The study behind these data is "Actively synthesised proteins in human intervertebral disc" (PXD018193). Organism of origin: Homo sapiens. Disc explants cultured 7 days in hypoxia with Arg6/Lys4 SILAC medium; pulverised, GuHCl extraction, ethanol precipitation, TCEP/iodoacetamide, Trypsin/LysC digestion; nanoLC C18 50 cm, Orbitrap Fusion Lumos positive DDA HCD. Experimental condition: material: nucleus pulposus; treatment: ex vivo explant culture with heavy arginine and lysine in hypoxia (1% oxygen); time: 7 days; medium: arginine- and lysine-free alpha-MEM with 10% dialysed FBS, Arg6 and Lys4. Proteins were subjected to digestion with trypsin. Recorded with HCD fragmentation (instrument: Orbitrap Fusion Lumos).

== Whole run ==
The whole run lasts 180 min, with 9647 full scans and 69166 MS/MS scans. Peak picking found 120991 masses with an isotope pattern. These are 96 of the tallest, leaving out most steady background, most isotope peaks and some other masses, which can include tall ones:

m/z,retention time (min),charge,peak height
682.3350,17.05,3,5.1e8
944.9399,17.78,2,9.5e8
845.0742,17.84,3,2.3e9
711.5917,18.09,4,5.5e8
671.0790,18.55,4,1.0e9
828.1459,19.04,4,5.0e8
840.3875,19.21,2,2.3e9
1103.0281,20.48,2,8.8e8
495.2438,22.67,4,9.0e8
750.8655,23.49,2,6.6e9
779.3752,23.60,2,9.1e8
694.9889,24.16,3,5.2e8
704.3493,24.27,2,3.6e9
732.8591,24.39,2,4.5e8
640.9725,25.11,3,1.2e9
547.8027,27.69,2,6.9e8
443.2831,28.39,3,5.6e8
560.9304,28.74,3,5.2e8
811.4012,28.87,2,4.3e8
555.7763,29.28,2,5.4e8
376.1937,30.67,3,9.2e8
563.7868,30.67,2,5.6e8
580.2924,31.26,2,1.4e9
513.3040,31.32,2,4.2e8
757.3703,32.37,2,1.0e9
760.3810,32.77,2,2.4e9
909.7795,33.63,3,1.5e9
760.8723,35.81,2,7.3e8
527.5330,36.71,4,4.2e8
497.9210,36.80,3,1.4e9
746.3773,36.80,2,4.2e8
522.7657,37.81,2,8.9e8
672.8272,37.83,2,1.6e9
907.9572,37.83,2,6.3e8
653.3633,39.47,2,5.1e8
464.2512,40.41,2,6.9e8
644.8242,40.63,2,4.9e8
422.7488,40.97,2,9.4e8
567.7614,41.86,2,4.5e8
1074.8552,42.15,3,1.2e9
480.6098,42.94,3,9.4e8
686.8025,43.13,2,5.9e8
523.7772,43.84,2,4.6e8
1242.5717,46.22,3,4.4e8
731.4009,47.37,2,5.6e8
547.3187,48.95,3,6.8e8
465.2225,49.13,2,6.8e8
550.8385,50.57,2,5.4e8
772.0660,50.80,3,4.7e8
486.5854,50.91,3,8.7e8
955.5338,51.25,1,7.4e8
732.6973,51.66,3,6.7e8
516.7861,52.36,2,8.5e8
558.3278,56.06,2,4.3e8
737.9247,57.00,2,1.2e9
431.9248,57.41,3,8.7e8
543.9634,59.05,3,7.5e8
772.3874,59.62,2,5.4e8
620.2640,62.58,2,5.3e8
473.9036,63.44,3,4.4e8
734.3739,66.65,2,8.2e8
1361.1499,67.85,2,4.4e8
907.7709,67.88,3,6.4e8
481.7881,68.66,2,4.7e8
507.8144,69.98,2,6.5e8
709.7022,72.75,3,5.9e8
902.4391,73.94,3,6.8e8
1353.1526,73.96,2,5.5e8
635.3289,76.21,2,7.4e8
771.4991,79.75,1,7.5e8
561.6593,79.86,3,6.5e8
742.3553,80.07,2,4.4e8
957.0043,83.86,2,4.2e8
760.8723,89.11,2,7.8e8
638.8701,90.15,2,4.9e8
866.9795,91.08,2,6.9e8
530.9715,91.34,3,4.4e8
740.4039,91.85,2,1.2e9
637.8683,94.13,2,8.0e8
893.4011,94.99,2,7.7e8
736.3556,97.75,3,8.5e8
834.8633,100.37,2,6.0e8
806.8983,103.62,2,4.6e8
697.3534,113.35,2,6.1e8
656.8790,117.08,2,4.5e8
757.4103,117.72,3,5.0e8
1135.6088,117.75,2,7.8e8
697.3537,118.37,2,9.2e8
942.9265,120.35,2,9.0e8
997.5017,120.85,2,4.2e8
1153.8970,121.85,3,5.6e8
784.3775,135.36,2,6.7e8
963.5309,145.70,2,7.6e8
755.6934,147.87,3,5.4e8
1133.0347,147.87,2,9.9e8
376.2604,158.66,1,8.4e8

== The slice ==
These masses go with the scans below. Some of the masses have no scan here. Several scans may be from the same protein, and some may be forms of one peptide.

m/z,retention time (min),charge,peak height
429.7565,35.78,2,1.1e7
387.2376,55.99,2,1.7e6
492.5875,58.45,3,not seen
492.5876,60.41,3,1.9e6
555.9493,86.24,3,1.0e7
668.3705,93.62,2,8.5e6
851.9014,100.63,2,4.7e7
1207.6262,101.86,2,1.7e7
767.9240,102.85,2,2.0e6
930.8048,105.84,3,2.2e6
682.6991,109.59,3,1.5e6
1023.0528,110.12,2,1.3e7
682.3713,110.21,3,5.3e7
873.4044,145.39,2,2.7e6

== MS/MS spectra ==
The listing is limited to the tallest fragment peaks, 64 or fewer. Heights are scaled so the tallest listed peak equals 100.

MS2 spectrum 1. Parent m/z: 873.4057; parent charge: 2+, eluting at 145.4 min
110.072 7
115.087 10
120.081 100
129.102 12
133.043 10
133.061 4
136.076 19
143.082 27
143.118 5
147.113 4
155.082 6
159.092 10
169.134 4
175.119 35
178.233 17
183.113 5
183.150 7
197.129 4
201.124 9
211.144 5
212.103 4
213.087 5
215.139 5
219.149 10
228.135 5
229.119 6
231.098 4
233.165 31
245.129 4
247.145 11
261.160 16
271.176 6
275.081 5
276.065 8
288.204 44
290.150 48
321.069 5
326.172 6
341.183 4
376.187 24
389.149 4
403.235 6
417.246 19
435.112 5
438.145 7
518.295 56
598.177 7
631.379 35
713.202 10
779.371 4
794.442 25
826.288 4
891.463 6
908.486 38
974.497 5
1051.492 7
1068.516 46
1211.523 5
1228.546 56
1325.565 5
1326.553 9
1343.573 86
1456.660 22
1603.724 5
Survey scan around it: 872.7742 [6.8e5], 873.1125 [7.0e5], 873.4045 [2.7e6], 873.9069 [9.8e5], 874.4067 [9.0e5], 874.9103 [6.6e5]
Peptide call: [Carbamyl]-VFLDC[Carbamidomethyl]C[Carbamidomethyl]NYITELR
Probability: 0.90
Protein: Complement C3 (C3, P01024)
Marked peaks: y1 at 175.119, y2 at 288.204, y3 at 417.246, y4 at 518.295, y5 at 631.379, y6 at 794.442, y7 at 908.486, y8 at 1068.516, y9 at 1228.546, y10 at 1343.573, y11 at 1456.660, y12 at 1603.724, b1 at 143.082, b2 at 290.150, b3 at 403.235, y2-NH3 at 271.176, y7-NH3 at 891.463, y8-NH3 at 1051.492, y9-NH3 at 1211.523, y10-H2O at 1325.565, y10-NH3 at 1326.553, a1 at 115.087, internal IT-H2O at 197.129, internal LD-CO at 201.124, internal TE-H2O at 213.087, internal IT at 215.139, internal LD at 229.119, internal TE at 231.098, internal FL-CO at 233.165, internal FL at 261.160, internal C[Carbamidomethyl]N at 275.081, internal DC[Carbamidomethyl] at 276.065, internal C[Carbamidomethyl]C[Carbamidomethyl] at 321.069, internal FLD at 376.187, internal LDC[Carbamidomethyl] at 389.149, internal C[Carbamidomethyl]C[Carbamidomethyl]N at 435.112, internal C[Carbamidomethyl]NY at 438.145, internal C[Carbamidomethyl]C[Carbamidomethyl]NY at 598.177, imm. F at 120.081, imm. C(cam) at 133.043, imm. Y at 136.076

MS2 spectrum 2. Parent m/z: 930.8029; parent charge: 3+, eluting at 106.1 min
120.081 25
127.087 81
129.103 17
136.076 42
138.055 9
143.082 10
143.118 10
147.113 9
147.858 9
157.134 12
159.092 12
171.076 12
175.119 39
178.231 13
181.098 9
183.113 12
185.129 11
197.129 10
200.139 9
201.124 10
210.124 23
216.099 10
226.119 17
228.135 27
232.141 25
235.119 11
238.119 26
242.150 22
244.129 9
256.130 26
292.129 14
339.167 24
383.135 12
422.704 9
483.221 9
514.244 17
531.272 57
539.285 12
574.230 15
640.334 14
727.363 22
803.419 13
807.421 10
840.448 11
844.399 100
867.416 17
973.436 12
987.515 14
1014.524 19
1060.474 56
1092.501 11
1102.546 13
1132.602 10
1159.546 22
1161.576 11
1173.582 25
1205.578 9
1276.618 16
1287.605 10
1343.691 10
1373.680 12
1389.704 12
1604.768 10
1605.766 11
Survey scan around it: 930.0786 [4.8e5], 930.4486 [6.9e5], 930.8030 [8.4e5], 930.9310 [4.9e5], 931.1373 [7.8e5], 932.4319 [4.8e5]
Peptide call: ALSQEITRDFN[Deamidated]LLQVSEPSEPC[Carbamidomethyl]VR at M+1
Probability: 0.90
Protein: Cytokine-like protein 1 (CYTL1, Q9NRR1)
Marked peaks: y1 at 175.119, y4 at 531.272, y7 at 844.399, y7^2 at 422.704, y8 at 973.436, y9 at 1060.474, y10 at 1159.546, y11 at 1287.605, b2 at 185.129, b9 at 1014.524, b11 at 1276.618, b12 at 1389.704, y4-NH3 at 514.244, b14-NH3^2 at 807.421, a2 at 157.134, imm. F at 120.081

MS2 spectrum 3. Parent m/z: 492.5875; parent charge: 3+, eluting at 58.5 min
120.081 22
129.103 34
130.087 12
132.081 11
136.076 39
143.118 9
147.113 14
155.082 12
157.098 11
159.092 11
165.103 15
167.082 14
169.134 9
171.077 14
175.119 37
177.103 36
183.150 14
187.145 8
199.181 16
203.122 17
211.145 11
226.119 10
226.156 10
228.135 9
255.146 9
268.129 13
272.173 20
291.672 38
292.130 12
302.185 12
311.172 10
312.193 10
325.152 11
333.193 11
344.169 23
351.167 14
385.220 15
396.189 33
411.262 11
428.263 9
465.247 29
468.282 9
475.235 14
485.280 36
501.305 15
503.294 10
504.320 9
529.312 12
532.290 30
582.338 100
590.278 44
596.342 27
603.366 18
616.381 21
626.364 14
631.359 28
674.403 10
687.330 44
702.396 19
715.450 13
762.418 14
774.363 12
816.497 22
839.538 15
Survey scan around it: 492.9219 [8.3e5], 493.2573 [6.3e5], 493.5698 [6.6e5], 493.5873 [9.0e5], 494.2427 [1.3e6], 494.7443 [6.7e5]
Peptide call: LRDFVASPPC[Carbamidomethyl]WK
Probability: 0.99
Protein: Cytokine-like protein 1 (CYTL1, Q9NRR1)
Marked peaks: y1 at 147.113, y2 at 333.193, y4 at 590.278, y5 at 687.330, y5^2 at 344.169, y6 at 774.363, b3 at 385.220, b4 at 532.290, b5 at 631.359, b6 at 702.396, y1-H2O at 129.103, y1-NH3 at 130.087, a5 at 603.366, a6 at 674.403, imm. F at 120.081, imm. W at 159.092

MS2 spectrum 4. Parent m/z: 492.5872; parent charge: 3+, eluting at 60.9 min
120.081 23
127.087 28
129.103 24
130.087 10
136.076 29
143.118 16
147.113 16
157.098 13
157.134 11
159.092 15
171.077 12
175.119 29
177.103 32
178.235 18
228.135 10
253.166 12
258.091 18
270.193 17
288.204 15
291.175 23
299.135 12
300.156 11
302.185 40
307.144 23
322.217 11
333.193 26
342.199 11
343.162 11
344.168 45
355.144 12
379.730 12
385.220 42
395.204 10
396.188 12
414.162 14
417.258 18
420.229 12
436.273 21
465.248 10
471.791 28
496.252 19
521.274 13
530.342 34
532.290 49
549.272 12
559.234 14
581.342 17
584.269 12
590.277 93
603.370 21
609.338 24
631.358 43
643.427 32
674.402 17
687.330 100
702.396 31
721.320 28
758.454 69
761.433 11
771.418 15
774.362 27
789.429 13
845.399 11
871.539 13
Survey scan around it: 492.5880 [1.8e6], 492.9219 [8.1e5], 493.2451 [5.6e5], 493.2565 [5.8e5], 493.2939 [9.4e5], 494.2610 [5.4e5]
Same precursor as scan 3, but 2 min later. Shared peaks include scan 3's b5, b6, y1, y2, y4, y5, y5^2 and y6.
Peptide call: LRDFVASPPC[Carbamidomethyl]WK
Probability: 0.99
Protein: Cytokine-like protein 1 (CYTL1, Q9NRR1)
Marked peaks: y1 at 147.113, y2 at 333.193, y4 at 590.277, y5 at 687.330, y5^2 at 344.168, y6 at 774.362, y7 at 845.399, b2 at 270.193, b3 at 385.220, b4 at 532.290, b5 at 631.358, b6 at 702.396, b7 at 789.429, y1-H2O at 129.103, y1-NH3 at 130.087, b2-NH3 at 253.166, b2-NH3^2 at 127.087, b7-H2O at 771.418, a6 at 674.402, a7 at 761.433, internal PC[Carbamidomethyl] at 258.091, internal PPC[Carbamidomethyl] at 355.144, imm. F at 120.081, imm. W at 159.092

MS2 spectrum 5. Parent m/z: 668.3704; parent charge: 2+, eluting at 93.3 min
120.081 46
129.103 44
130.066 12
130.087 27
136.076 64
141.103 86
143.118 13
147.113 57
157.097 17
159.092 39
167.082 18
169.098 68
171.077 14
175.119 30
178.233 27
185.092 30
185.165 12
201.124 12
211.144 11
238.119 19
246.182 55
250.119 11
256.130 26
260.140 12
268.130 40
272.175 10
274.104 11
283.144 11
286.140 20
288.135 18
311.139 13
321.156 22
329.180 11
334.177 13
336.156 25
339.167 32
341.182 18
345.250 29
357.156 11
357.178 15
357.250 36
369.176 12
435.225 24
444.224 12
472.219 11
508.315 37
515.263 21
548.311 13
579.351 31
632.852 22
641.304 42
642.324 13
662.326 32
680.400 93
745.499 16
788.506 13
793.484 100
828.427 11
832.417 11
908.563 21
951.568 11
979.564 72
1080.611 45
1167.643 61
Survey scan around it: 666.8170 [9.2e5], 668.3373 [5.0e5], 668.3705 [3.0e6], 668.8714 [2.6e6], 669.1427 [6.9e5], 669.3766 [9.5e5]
Peptide call: APSTWLTAYVVK
Probability: 0.99
Protein: Complement C3 (C3, P01024)
Marked peaks: y1 at 147.113, y2 at 246.182, y3 at 345.250, y4 at 508.315, y5 at 579.351, y6 at 680.400, y7 at 793.484, y8 at 979.564, y9 at 1080.611, y10 at 1167.643, y11^2 at 632.852, b2 at 169.098, b3 at 256.130, b4 at 357.178, b8 at 828.427, y1-H2O at 129.103, y1-NH3 at 130.087, b3-H2O at 238.119, b4-H2O at 339.167, a2 at 141.103, a4 at 329.180, internal PS-CO at 157.097, internal PS-H2O at 167.082, internal PS at 185.092, internal TW-CO at 260.140, internal PST-H2O at 268.130, internal PST at 286.140, internal TW at 288.135, internal AYV at 334.177, internal TAY at 336.156, internal TAYV at 435.225, internal PSTW at 472.219, imm. Y at 136.076, imm. W at 159.092

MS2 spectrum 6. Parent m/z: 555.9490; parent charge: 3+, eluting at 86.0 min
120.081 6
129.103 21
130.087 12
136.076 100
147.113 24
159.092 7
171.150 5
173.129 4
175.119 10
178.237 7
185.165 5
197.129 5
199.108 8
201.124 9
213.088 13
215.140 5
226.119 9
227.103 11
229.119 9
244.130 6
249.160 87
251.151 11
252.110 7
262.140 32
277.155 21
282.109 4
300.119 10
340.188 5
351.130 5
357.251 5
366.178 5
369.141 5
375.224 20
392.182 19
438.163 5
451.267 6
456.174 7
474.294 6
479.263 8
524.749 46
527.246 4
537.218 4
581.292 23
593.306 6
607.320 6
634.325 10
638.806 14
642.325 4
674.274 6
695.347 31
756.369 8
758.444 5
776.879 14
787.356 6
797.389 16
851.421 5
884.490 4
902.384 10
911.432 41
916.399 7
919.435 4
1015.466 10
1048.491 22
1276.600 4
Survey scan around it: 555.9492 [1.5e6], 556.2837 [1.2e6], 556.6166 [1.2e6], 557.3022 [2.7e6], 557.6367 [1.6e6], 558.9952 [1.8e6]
Peptide call: LYLDIHNYC[Carbamidomethyl]VLDK
Probability: 0.99
Protein: Cytokine-like protein 1 (CYTL1, Q9NRR1)
Marked peaks: y1 at 147.113, y2 at 262.140, y3 at 375.224, y4 at 474.294, y5 at 634.325, y6 at 797.389, y7 at 911.432, y8 at 1048.491, y8^2 at 524.749, y9^2 at 581.292, y10 at 1276.600, y10^2 at 638.806, y11^2 at 695.347, y12^2 at 776.879, b2 at 277.155, y1-H2O at 129.103, y1-NH3 at 130.087, y2-H2O at 244.130, a2 at 249.160, internal LD-CO at 201.124, internal LD at 229.119, internal IH at 251.151, internal HN at 252.110, internal DIH at 366.178, internal YLD at 392.182, internal LDIH at 479.263, internal NYC[Carbamidomethyl]V at 537.218, imm. Y at 136.076

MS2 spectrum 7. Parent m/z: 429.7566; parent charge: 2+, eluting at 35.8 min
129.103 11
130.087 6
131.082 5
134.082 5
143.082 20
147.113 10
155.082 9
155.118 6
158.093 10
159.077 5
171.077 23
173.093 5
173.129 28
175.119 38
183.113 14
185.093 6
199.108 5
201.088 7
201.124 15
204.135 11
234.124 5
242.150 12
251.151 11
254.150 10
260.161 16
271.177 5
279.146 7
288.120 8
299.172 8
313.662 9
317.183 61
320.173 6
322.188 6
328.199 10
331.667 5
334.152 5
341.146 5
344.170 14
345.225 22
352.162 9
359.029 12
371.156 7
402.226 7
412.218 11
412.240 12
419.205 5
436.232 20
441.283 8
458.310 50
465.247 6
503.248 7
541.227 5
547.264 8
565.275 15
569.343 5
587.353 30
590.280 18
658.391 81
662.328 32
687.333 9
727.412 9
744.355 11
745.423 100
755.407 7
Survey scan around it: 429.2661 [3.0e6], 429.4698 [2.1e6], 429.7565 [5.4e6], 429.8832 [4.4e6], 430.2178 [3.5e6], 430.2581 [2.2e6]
Peptide call: LSAELGLR
Probability: 0.99
Protein: Carbohydrate sulfotransferase 3 (CHST3, Q7LGC8)
Marked peaks: y1 at 175.119, y3 at 345.225, y4 at 458.310, y5 at 587.353, y6 at 658.391, y7 at 745.423, b2 at 201.124, y1-NH3 at 158.093, y2-NH3 at 271.177, y3-NH3 at 328.199, y4-NH3 at 441.283, y5-H2O at 569.343, y7-H2O at 727.412, b2-H2O at 183.113, b3-H2O at 254.150, a2 at 173.129, internal SA-CO at 131.082, internal SA at 159.077, internal AE-CO at 173.093, internal AE at 201.088, internal SAE at 288.120

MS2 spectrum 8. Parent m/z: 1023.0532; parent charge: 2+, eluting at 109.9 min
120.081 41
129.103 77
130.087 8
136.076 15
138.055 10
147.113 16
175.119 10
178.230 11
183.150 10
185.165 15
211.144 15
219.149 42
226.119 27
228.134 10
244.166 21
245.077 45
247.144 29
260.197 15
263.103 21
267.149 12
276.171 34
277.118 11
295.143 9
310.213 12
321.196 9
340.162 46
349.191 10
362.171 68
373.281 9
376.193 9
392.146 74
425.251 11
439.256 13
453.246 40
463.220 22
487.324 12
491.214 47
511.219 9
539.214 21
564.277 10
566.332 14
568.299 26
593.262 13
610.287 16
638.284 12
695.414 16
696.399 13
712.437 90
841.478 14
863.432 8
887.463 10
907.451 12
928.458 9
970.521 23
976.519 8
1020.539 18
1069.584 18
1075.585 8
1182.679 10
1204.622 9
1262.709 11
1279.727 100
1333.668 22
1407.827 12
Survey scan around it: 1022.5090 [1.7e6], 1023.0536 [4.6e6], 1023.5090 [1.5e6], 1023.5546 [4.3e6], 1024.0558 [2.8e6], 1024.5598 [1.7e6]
Peptide call: VFDEFKPLVEEPQNLIK
Probability: 0.99
Protein: Albumin (ALB, P02768)
Marked peaks: y1 at 147.113, y2 at 260.197, y3 at 373.281, y4 at 487.324, y6 at 712.437, y7 at 841.478, y8 at 970.521, y9 at 1069.584, y10 at 1182.679, y11 at 1279.727, y12 at 1407.827, b2 at 247.144, b3 at 362.171, b4 at 491.214, b5 at 638.284, b7 at 863.432, b8 at 976.519, b9 at 1075.585, b10 at 1204.622, b11 at 1333.668, y1-H2O at 129.103, y1-NH3 at 130.087, y6-NH3 at 695.414, y11-NH3 at 1262.709, a2 at 219.149, a4 at 463.220, a5 at 610.287, internal PL-CO at 183.150, internal PL at 211.144, internal PQ at 226.119, internal NL at 228.134, internal DE at 245.077, internal FD at 263.103, internal FK at 276.171, internal EF at 277.118, internal PLV at 310.213, internal PQN at 340.162, internal FDE at 392.146, internal PLVE at 439.256, internal PQNL at 453.246, internal FDEF at 539.214, internal PQNLI at 566.332, internal PLVEE at 568.299, imm. F at 120.081

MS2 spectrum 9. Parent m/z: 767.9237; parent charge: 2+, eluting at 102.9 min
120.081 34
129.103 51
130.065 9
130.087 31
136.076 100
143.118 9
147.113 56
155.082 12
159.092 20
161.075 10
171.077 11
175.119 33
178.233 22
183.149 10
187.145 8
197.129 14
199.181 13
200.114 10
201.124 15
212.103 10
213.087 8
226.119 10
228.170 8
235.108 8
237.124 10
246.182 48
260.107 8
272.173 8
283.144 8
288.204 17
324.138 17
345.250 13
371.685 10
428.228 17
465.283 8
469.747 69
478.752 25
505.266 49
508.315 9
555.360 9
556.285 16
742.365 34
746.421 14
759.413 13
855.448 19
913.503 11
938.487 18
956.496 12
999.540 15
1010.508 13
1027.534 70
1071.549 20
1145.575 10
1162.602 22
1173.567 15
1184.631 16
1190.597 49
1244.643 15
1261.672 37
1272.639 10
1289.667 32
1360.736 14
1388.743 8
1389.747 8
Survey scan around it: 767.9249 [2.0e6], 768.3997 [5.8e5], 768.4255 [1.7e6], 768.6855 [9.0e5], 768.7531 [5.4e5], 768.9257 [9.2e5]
Compared with scan 5, the neutral mass is about 199.11 Da heavier. The peaks in common include that scan's y1, y2, y3 and y4. Moved by the same mass: scan 5's b4 to 556.285 (b5 here), b8 to 1027.534 (b9 here).
Peptide call: [Carbamyl]-RAPSTWLTAYVVK
Probability: 0.60
Protein: Complement C3 (C3, P01024), if the peptide is right
Marked peaks: y1 at 147.113, y2 at 246.182, y3 at 345.250, y4 at 508.315, b1 at 200.114, b5 at 556.285, b6 at 742.365, b6^2 at 371.685, b7 at 855.448, b7^2 at 428.228, b8 at 956.496, b8^2 at 478.752, b9 at 1027.534, b10 at 1190.597, b11 at 1289.667, b12 at 1388.743, y1-H2O at 129.103, y1-NH3 at 130.087, y2-H2O at 228.170, b8-H2O at 938.487, b8-H2O^2 at 469.747, b9-NH3 at 1010.508, b9-H2O^2 at 505.266, b10-NH3 at 1173.567, b11-NH3 at 1272.639, a9 at 999.540, a10 at 1162.602, a11 at 1261.672, a12 at 1360.736, parent-NH3^2 at 759.413, internal AY at 235.108, imm. Y at 136.076, imm. W at 159.092, b12+i at 1389.747

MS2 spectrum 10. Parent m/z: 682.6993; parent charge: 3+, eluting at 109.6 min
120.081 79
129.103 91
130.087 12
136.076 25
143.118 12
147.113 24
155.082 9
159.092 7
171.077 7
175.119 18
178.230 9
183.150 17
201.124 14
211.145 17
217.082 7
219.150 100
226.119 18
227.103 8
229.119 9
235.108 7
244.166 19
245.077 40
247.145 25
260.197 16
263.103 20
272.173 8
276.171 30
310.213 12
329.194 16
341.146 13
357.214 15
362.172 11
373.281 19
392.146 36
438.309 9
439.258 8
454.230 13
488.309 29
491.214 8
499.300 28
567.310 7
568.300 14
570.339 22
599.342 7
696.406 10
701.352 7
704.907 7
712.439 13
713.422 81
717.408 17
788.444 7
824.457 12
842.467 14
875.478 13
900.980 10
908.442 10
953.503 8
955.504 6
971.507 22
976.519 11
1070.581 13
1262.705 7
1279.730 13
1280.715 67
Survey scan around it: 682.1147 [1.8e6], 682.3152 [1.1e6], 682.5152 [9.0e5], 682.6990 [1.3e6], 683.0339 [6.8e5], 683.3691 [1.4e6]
Relative to scan 8, the neutral mass is about 0.98 Da heavier. The peaks in common include that scan's b2, b3, b4, b8, y1, y2 and y3. Shifted by that mass: that scan's y4 to 488.309, y6 to 713.422, y7 to 842.467, y8 to 971.507, y9 to 1070.581.
Peptide call: VFDEFKPLVEEPQN[Deamidated]LIK
Probability: 0.98
Protein: Albumin (ALB, P02768)
Marked peaks: y1 at 147.113, y2 at 260.197, y3 at 373.281, y4 at 488.309, y6 at 713.422, y6^2 at 357.214, y7 at 842.467, y8 at 971.507, y9 at 1070.581, y11 at 1280.715, y12^2 at 704.907, b2 at 247.145, b3 at 362.172, b4 at 491.214, b8 at 976.519, y1-H2O at 129.103, y1-NH3 at 130.087, y5-NH3 at 599.342, y7-H2O at 824.457, y8-H2O at 953.503, y11-H2O at 1262.705, a2 at 219.150, internal PL-CO at 183.150, internal VE-CO at 201.124, internal PL at 211.145, internal DE-CO at 217.082, internal PQ at 226.119, internal EP at 227.103, internal VE at 229.119, internal FD-CO at 235.108, internal DE at 245.077, internal FD at 263.103, internal FK at 276.171, internal PLV at 310.213, internal PQN[Deamidated] at 341.146, internal FDE at 392.146, internal KPLV at 438.309, internal PLVE at 439.258, internal PQN[Deamidated]L at 454.230, internal PLVEE at 568.300, imm. F at 120.081

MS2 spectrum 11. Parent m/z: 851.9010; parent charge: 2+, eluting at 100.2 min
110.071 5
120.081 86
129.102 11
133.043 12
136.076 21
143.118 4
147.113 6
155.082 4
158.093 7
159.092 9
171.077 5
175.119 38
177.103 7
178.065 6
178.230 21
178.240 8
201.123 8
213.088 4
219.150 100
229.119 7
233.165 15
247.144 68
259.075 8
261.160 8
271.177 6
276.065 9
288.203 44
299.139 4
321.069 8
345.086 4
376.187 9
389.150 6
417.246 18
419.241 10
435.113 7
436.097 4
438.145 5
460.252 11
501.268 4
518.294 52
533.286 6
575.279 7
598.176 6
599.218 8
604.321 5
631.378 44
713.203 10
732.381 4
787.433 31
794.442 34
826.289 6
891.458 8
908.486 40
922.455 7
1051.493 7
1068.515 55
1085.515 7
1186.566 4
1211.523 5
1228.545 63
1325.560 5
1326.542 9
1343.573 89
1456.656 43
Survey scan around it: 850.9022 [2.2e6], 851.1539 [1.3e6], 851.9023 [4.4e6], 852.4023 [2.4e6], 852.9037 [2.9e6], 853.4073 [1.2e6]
Relative to scan 1, the neutral mass is about 43.01 Da lighter. Recurring here: that scan's y4, y5, y6, y7, y8, y9, y10 and y11. Shifted by that mass: that scan's b2 to 247.144.
Peptide call: VFLDC[Carbamidomethyl]C[Carbamidomethyl]NYITELR
Probability: 0.99
Protein: Complement C3 (C3, P01024)
Marked peaks: y1 at 175.119, y2 at 288.203, y3 at 417.246, y4 at 518.294, y5 at 631.378, y6 at 794.442, y7 at 908.486, y8 at 1068.515, y9 at 1228.545, y10 at 1343.573, y11 at 1456.656, b2 at 247.144, y1-NH3 at 158.093, y2-NH3 at 271.177, y4-NH3 at 501.268, y7-NH3 at 891.458, y8-NH3 at 1051.493, y9-NH3 at 1211.523, y10-H2O at 1325.560, y10-NH3 at 1326.542, a2 at 219.150, internal LD-CO at 201.123, internal LD at 229.119, internal FL-CO at 233.165, internal FL at 261.160, internal DC[Carbamidomethyl] at 276.065, internal C[Carbamidomethyl]C[Carbamidomethyl] at 321.069, internal FLD at 376.187, internal LDC[Carbamidomethyl] at 389.150, internal C[Carbamidomethyl]C[Carbamidomethyl]N at 435.113, internal DC[Carbamidomethyl]C[Carbamidomethyl] at 436.097, internal C[Carbamidomethyl]NY at 438.145, internal C[Carbamidomethyl]C[Carbamidomethyl]NY at 598.176, imm. F at 120.081, imm. C(cam) at 133.043, imm. Y at 136.076

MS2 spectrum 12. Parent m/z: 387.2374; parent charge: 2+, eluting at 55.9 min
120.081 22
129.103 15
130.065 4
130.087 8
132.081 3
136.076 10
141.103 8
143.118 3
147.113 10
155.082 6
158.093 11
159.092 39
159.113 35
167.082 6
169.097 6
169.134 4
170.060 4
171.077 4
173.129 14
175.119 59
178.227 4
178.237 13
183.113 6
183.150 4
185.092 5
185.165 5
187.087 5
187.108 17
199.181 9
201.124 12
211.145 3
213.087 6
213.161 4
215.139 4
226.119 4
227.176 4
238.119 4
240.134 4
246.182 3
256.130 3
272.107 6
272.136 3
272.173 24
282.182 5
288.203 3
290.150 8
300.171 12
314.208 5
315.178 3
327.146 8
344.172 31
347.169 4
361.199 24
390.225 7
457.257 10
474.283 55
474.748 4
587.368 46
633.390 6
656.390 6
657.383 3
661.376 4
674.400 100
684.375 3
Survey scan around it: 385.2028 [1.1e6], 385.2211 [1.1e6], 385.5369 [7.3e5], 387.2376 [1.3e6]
Peptide call: VSRNLGK
Probability: 0.60
Other possibilities: VSLKGNR (0.15)
Another sequence also explains some of the peaks.
Protein: Albumin (ALB, P02768), if the peptide is right
Marked peaks, taking the likeliest candidate: y1 at 147.113, y5 at 587.368, y6 at 674.400, b2 at 187.108, b4 at 457.257, y1-H2O at 129.103, y1-NH3 at 130.087, y6-H2O at 656.390, y6-NH3 at 657.383, b2-H2O at 169.097, a2 at 159.113

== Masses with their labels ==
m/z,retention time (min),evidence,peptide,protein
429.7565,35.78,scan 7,LSAELGLR,CHST3
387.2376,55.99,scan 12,VSRNLGK (uncertain),"ALB, if the peptide is right"
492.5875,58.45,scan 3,LRDFVASPPC[Carbamidomethyl]WK,CYTL1
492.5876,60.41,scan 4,LRDFVASPPC[Carbamidomethyl]WK,CYTL1
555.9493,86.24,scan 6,LYLDIHNYC[Carbamidomethyl]VLDK,CYTL1
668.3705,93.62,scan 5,APSTWLTAYVVK,C3
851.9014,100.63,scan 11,VFLDC[Carbamidomethyl]C[Carbamidomethyl]NYITELR,C3
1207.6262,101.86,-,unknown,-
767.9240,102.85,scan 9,[Carbamyl]-RAPSTWLTAYVVK (uncertain),"C3, if the peptide is right"
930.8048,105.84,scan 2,ALSQEITRDFN[Deamidated]LLQVSEPSEPC[Carbamidomethyl]VR at M+1,CYTL1
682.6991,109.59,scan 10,VFDEFKPLVEEPQN[Deamidated]LIK,ALB
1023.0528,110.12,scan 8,VFDEFKPLVEEPQNLIK,ALB
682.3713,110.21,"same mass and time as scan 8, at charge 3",VFDEFKPLVEEPQNLIK,ALB
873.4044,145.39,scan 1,[Carbamyl]-VFLDC[Carbamidomethyl]C[Carbamidomethyl]NYITELR,C3

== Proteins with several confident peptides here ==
- Scans 1, 5 and 11: 2 peptides of Complement C3 (C3, P01024). These scans cover residues 723-735 and 1073-1084 of its 1663 residues. Scan 9 may belong here too.
- Scans 2, 3, 4 and 6: 3 peptides of Cytokine-like protein 1 (CYTL1, Q9NRR1). These scans cover residues 33-56 and 61-85 of its 136 residues.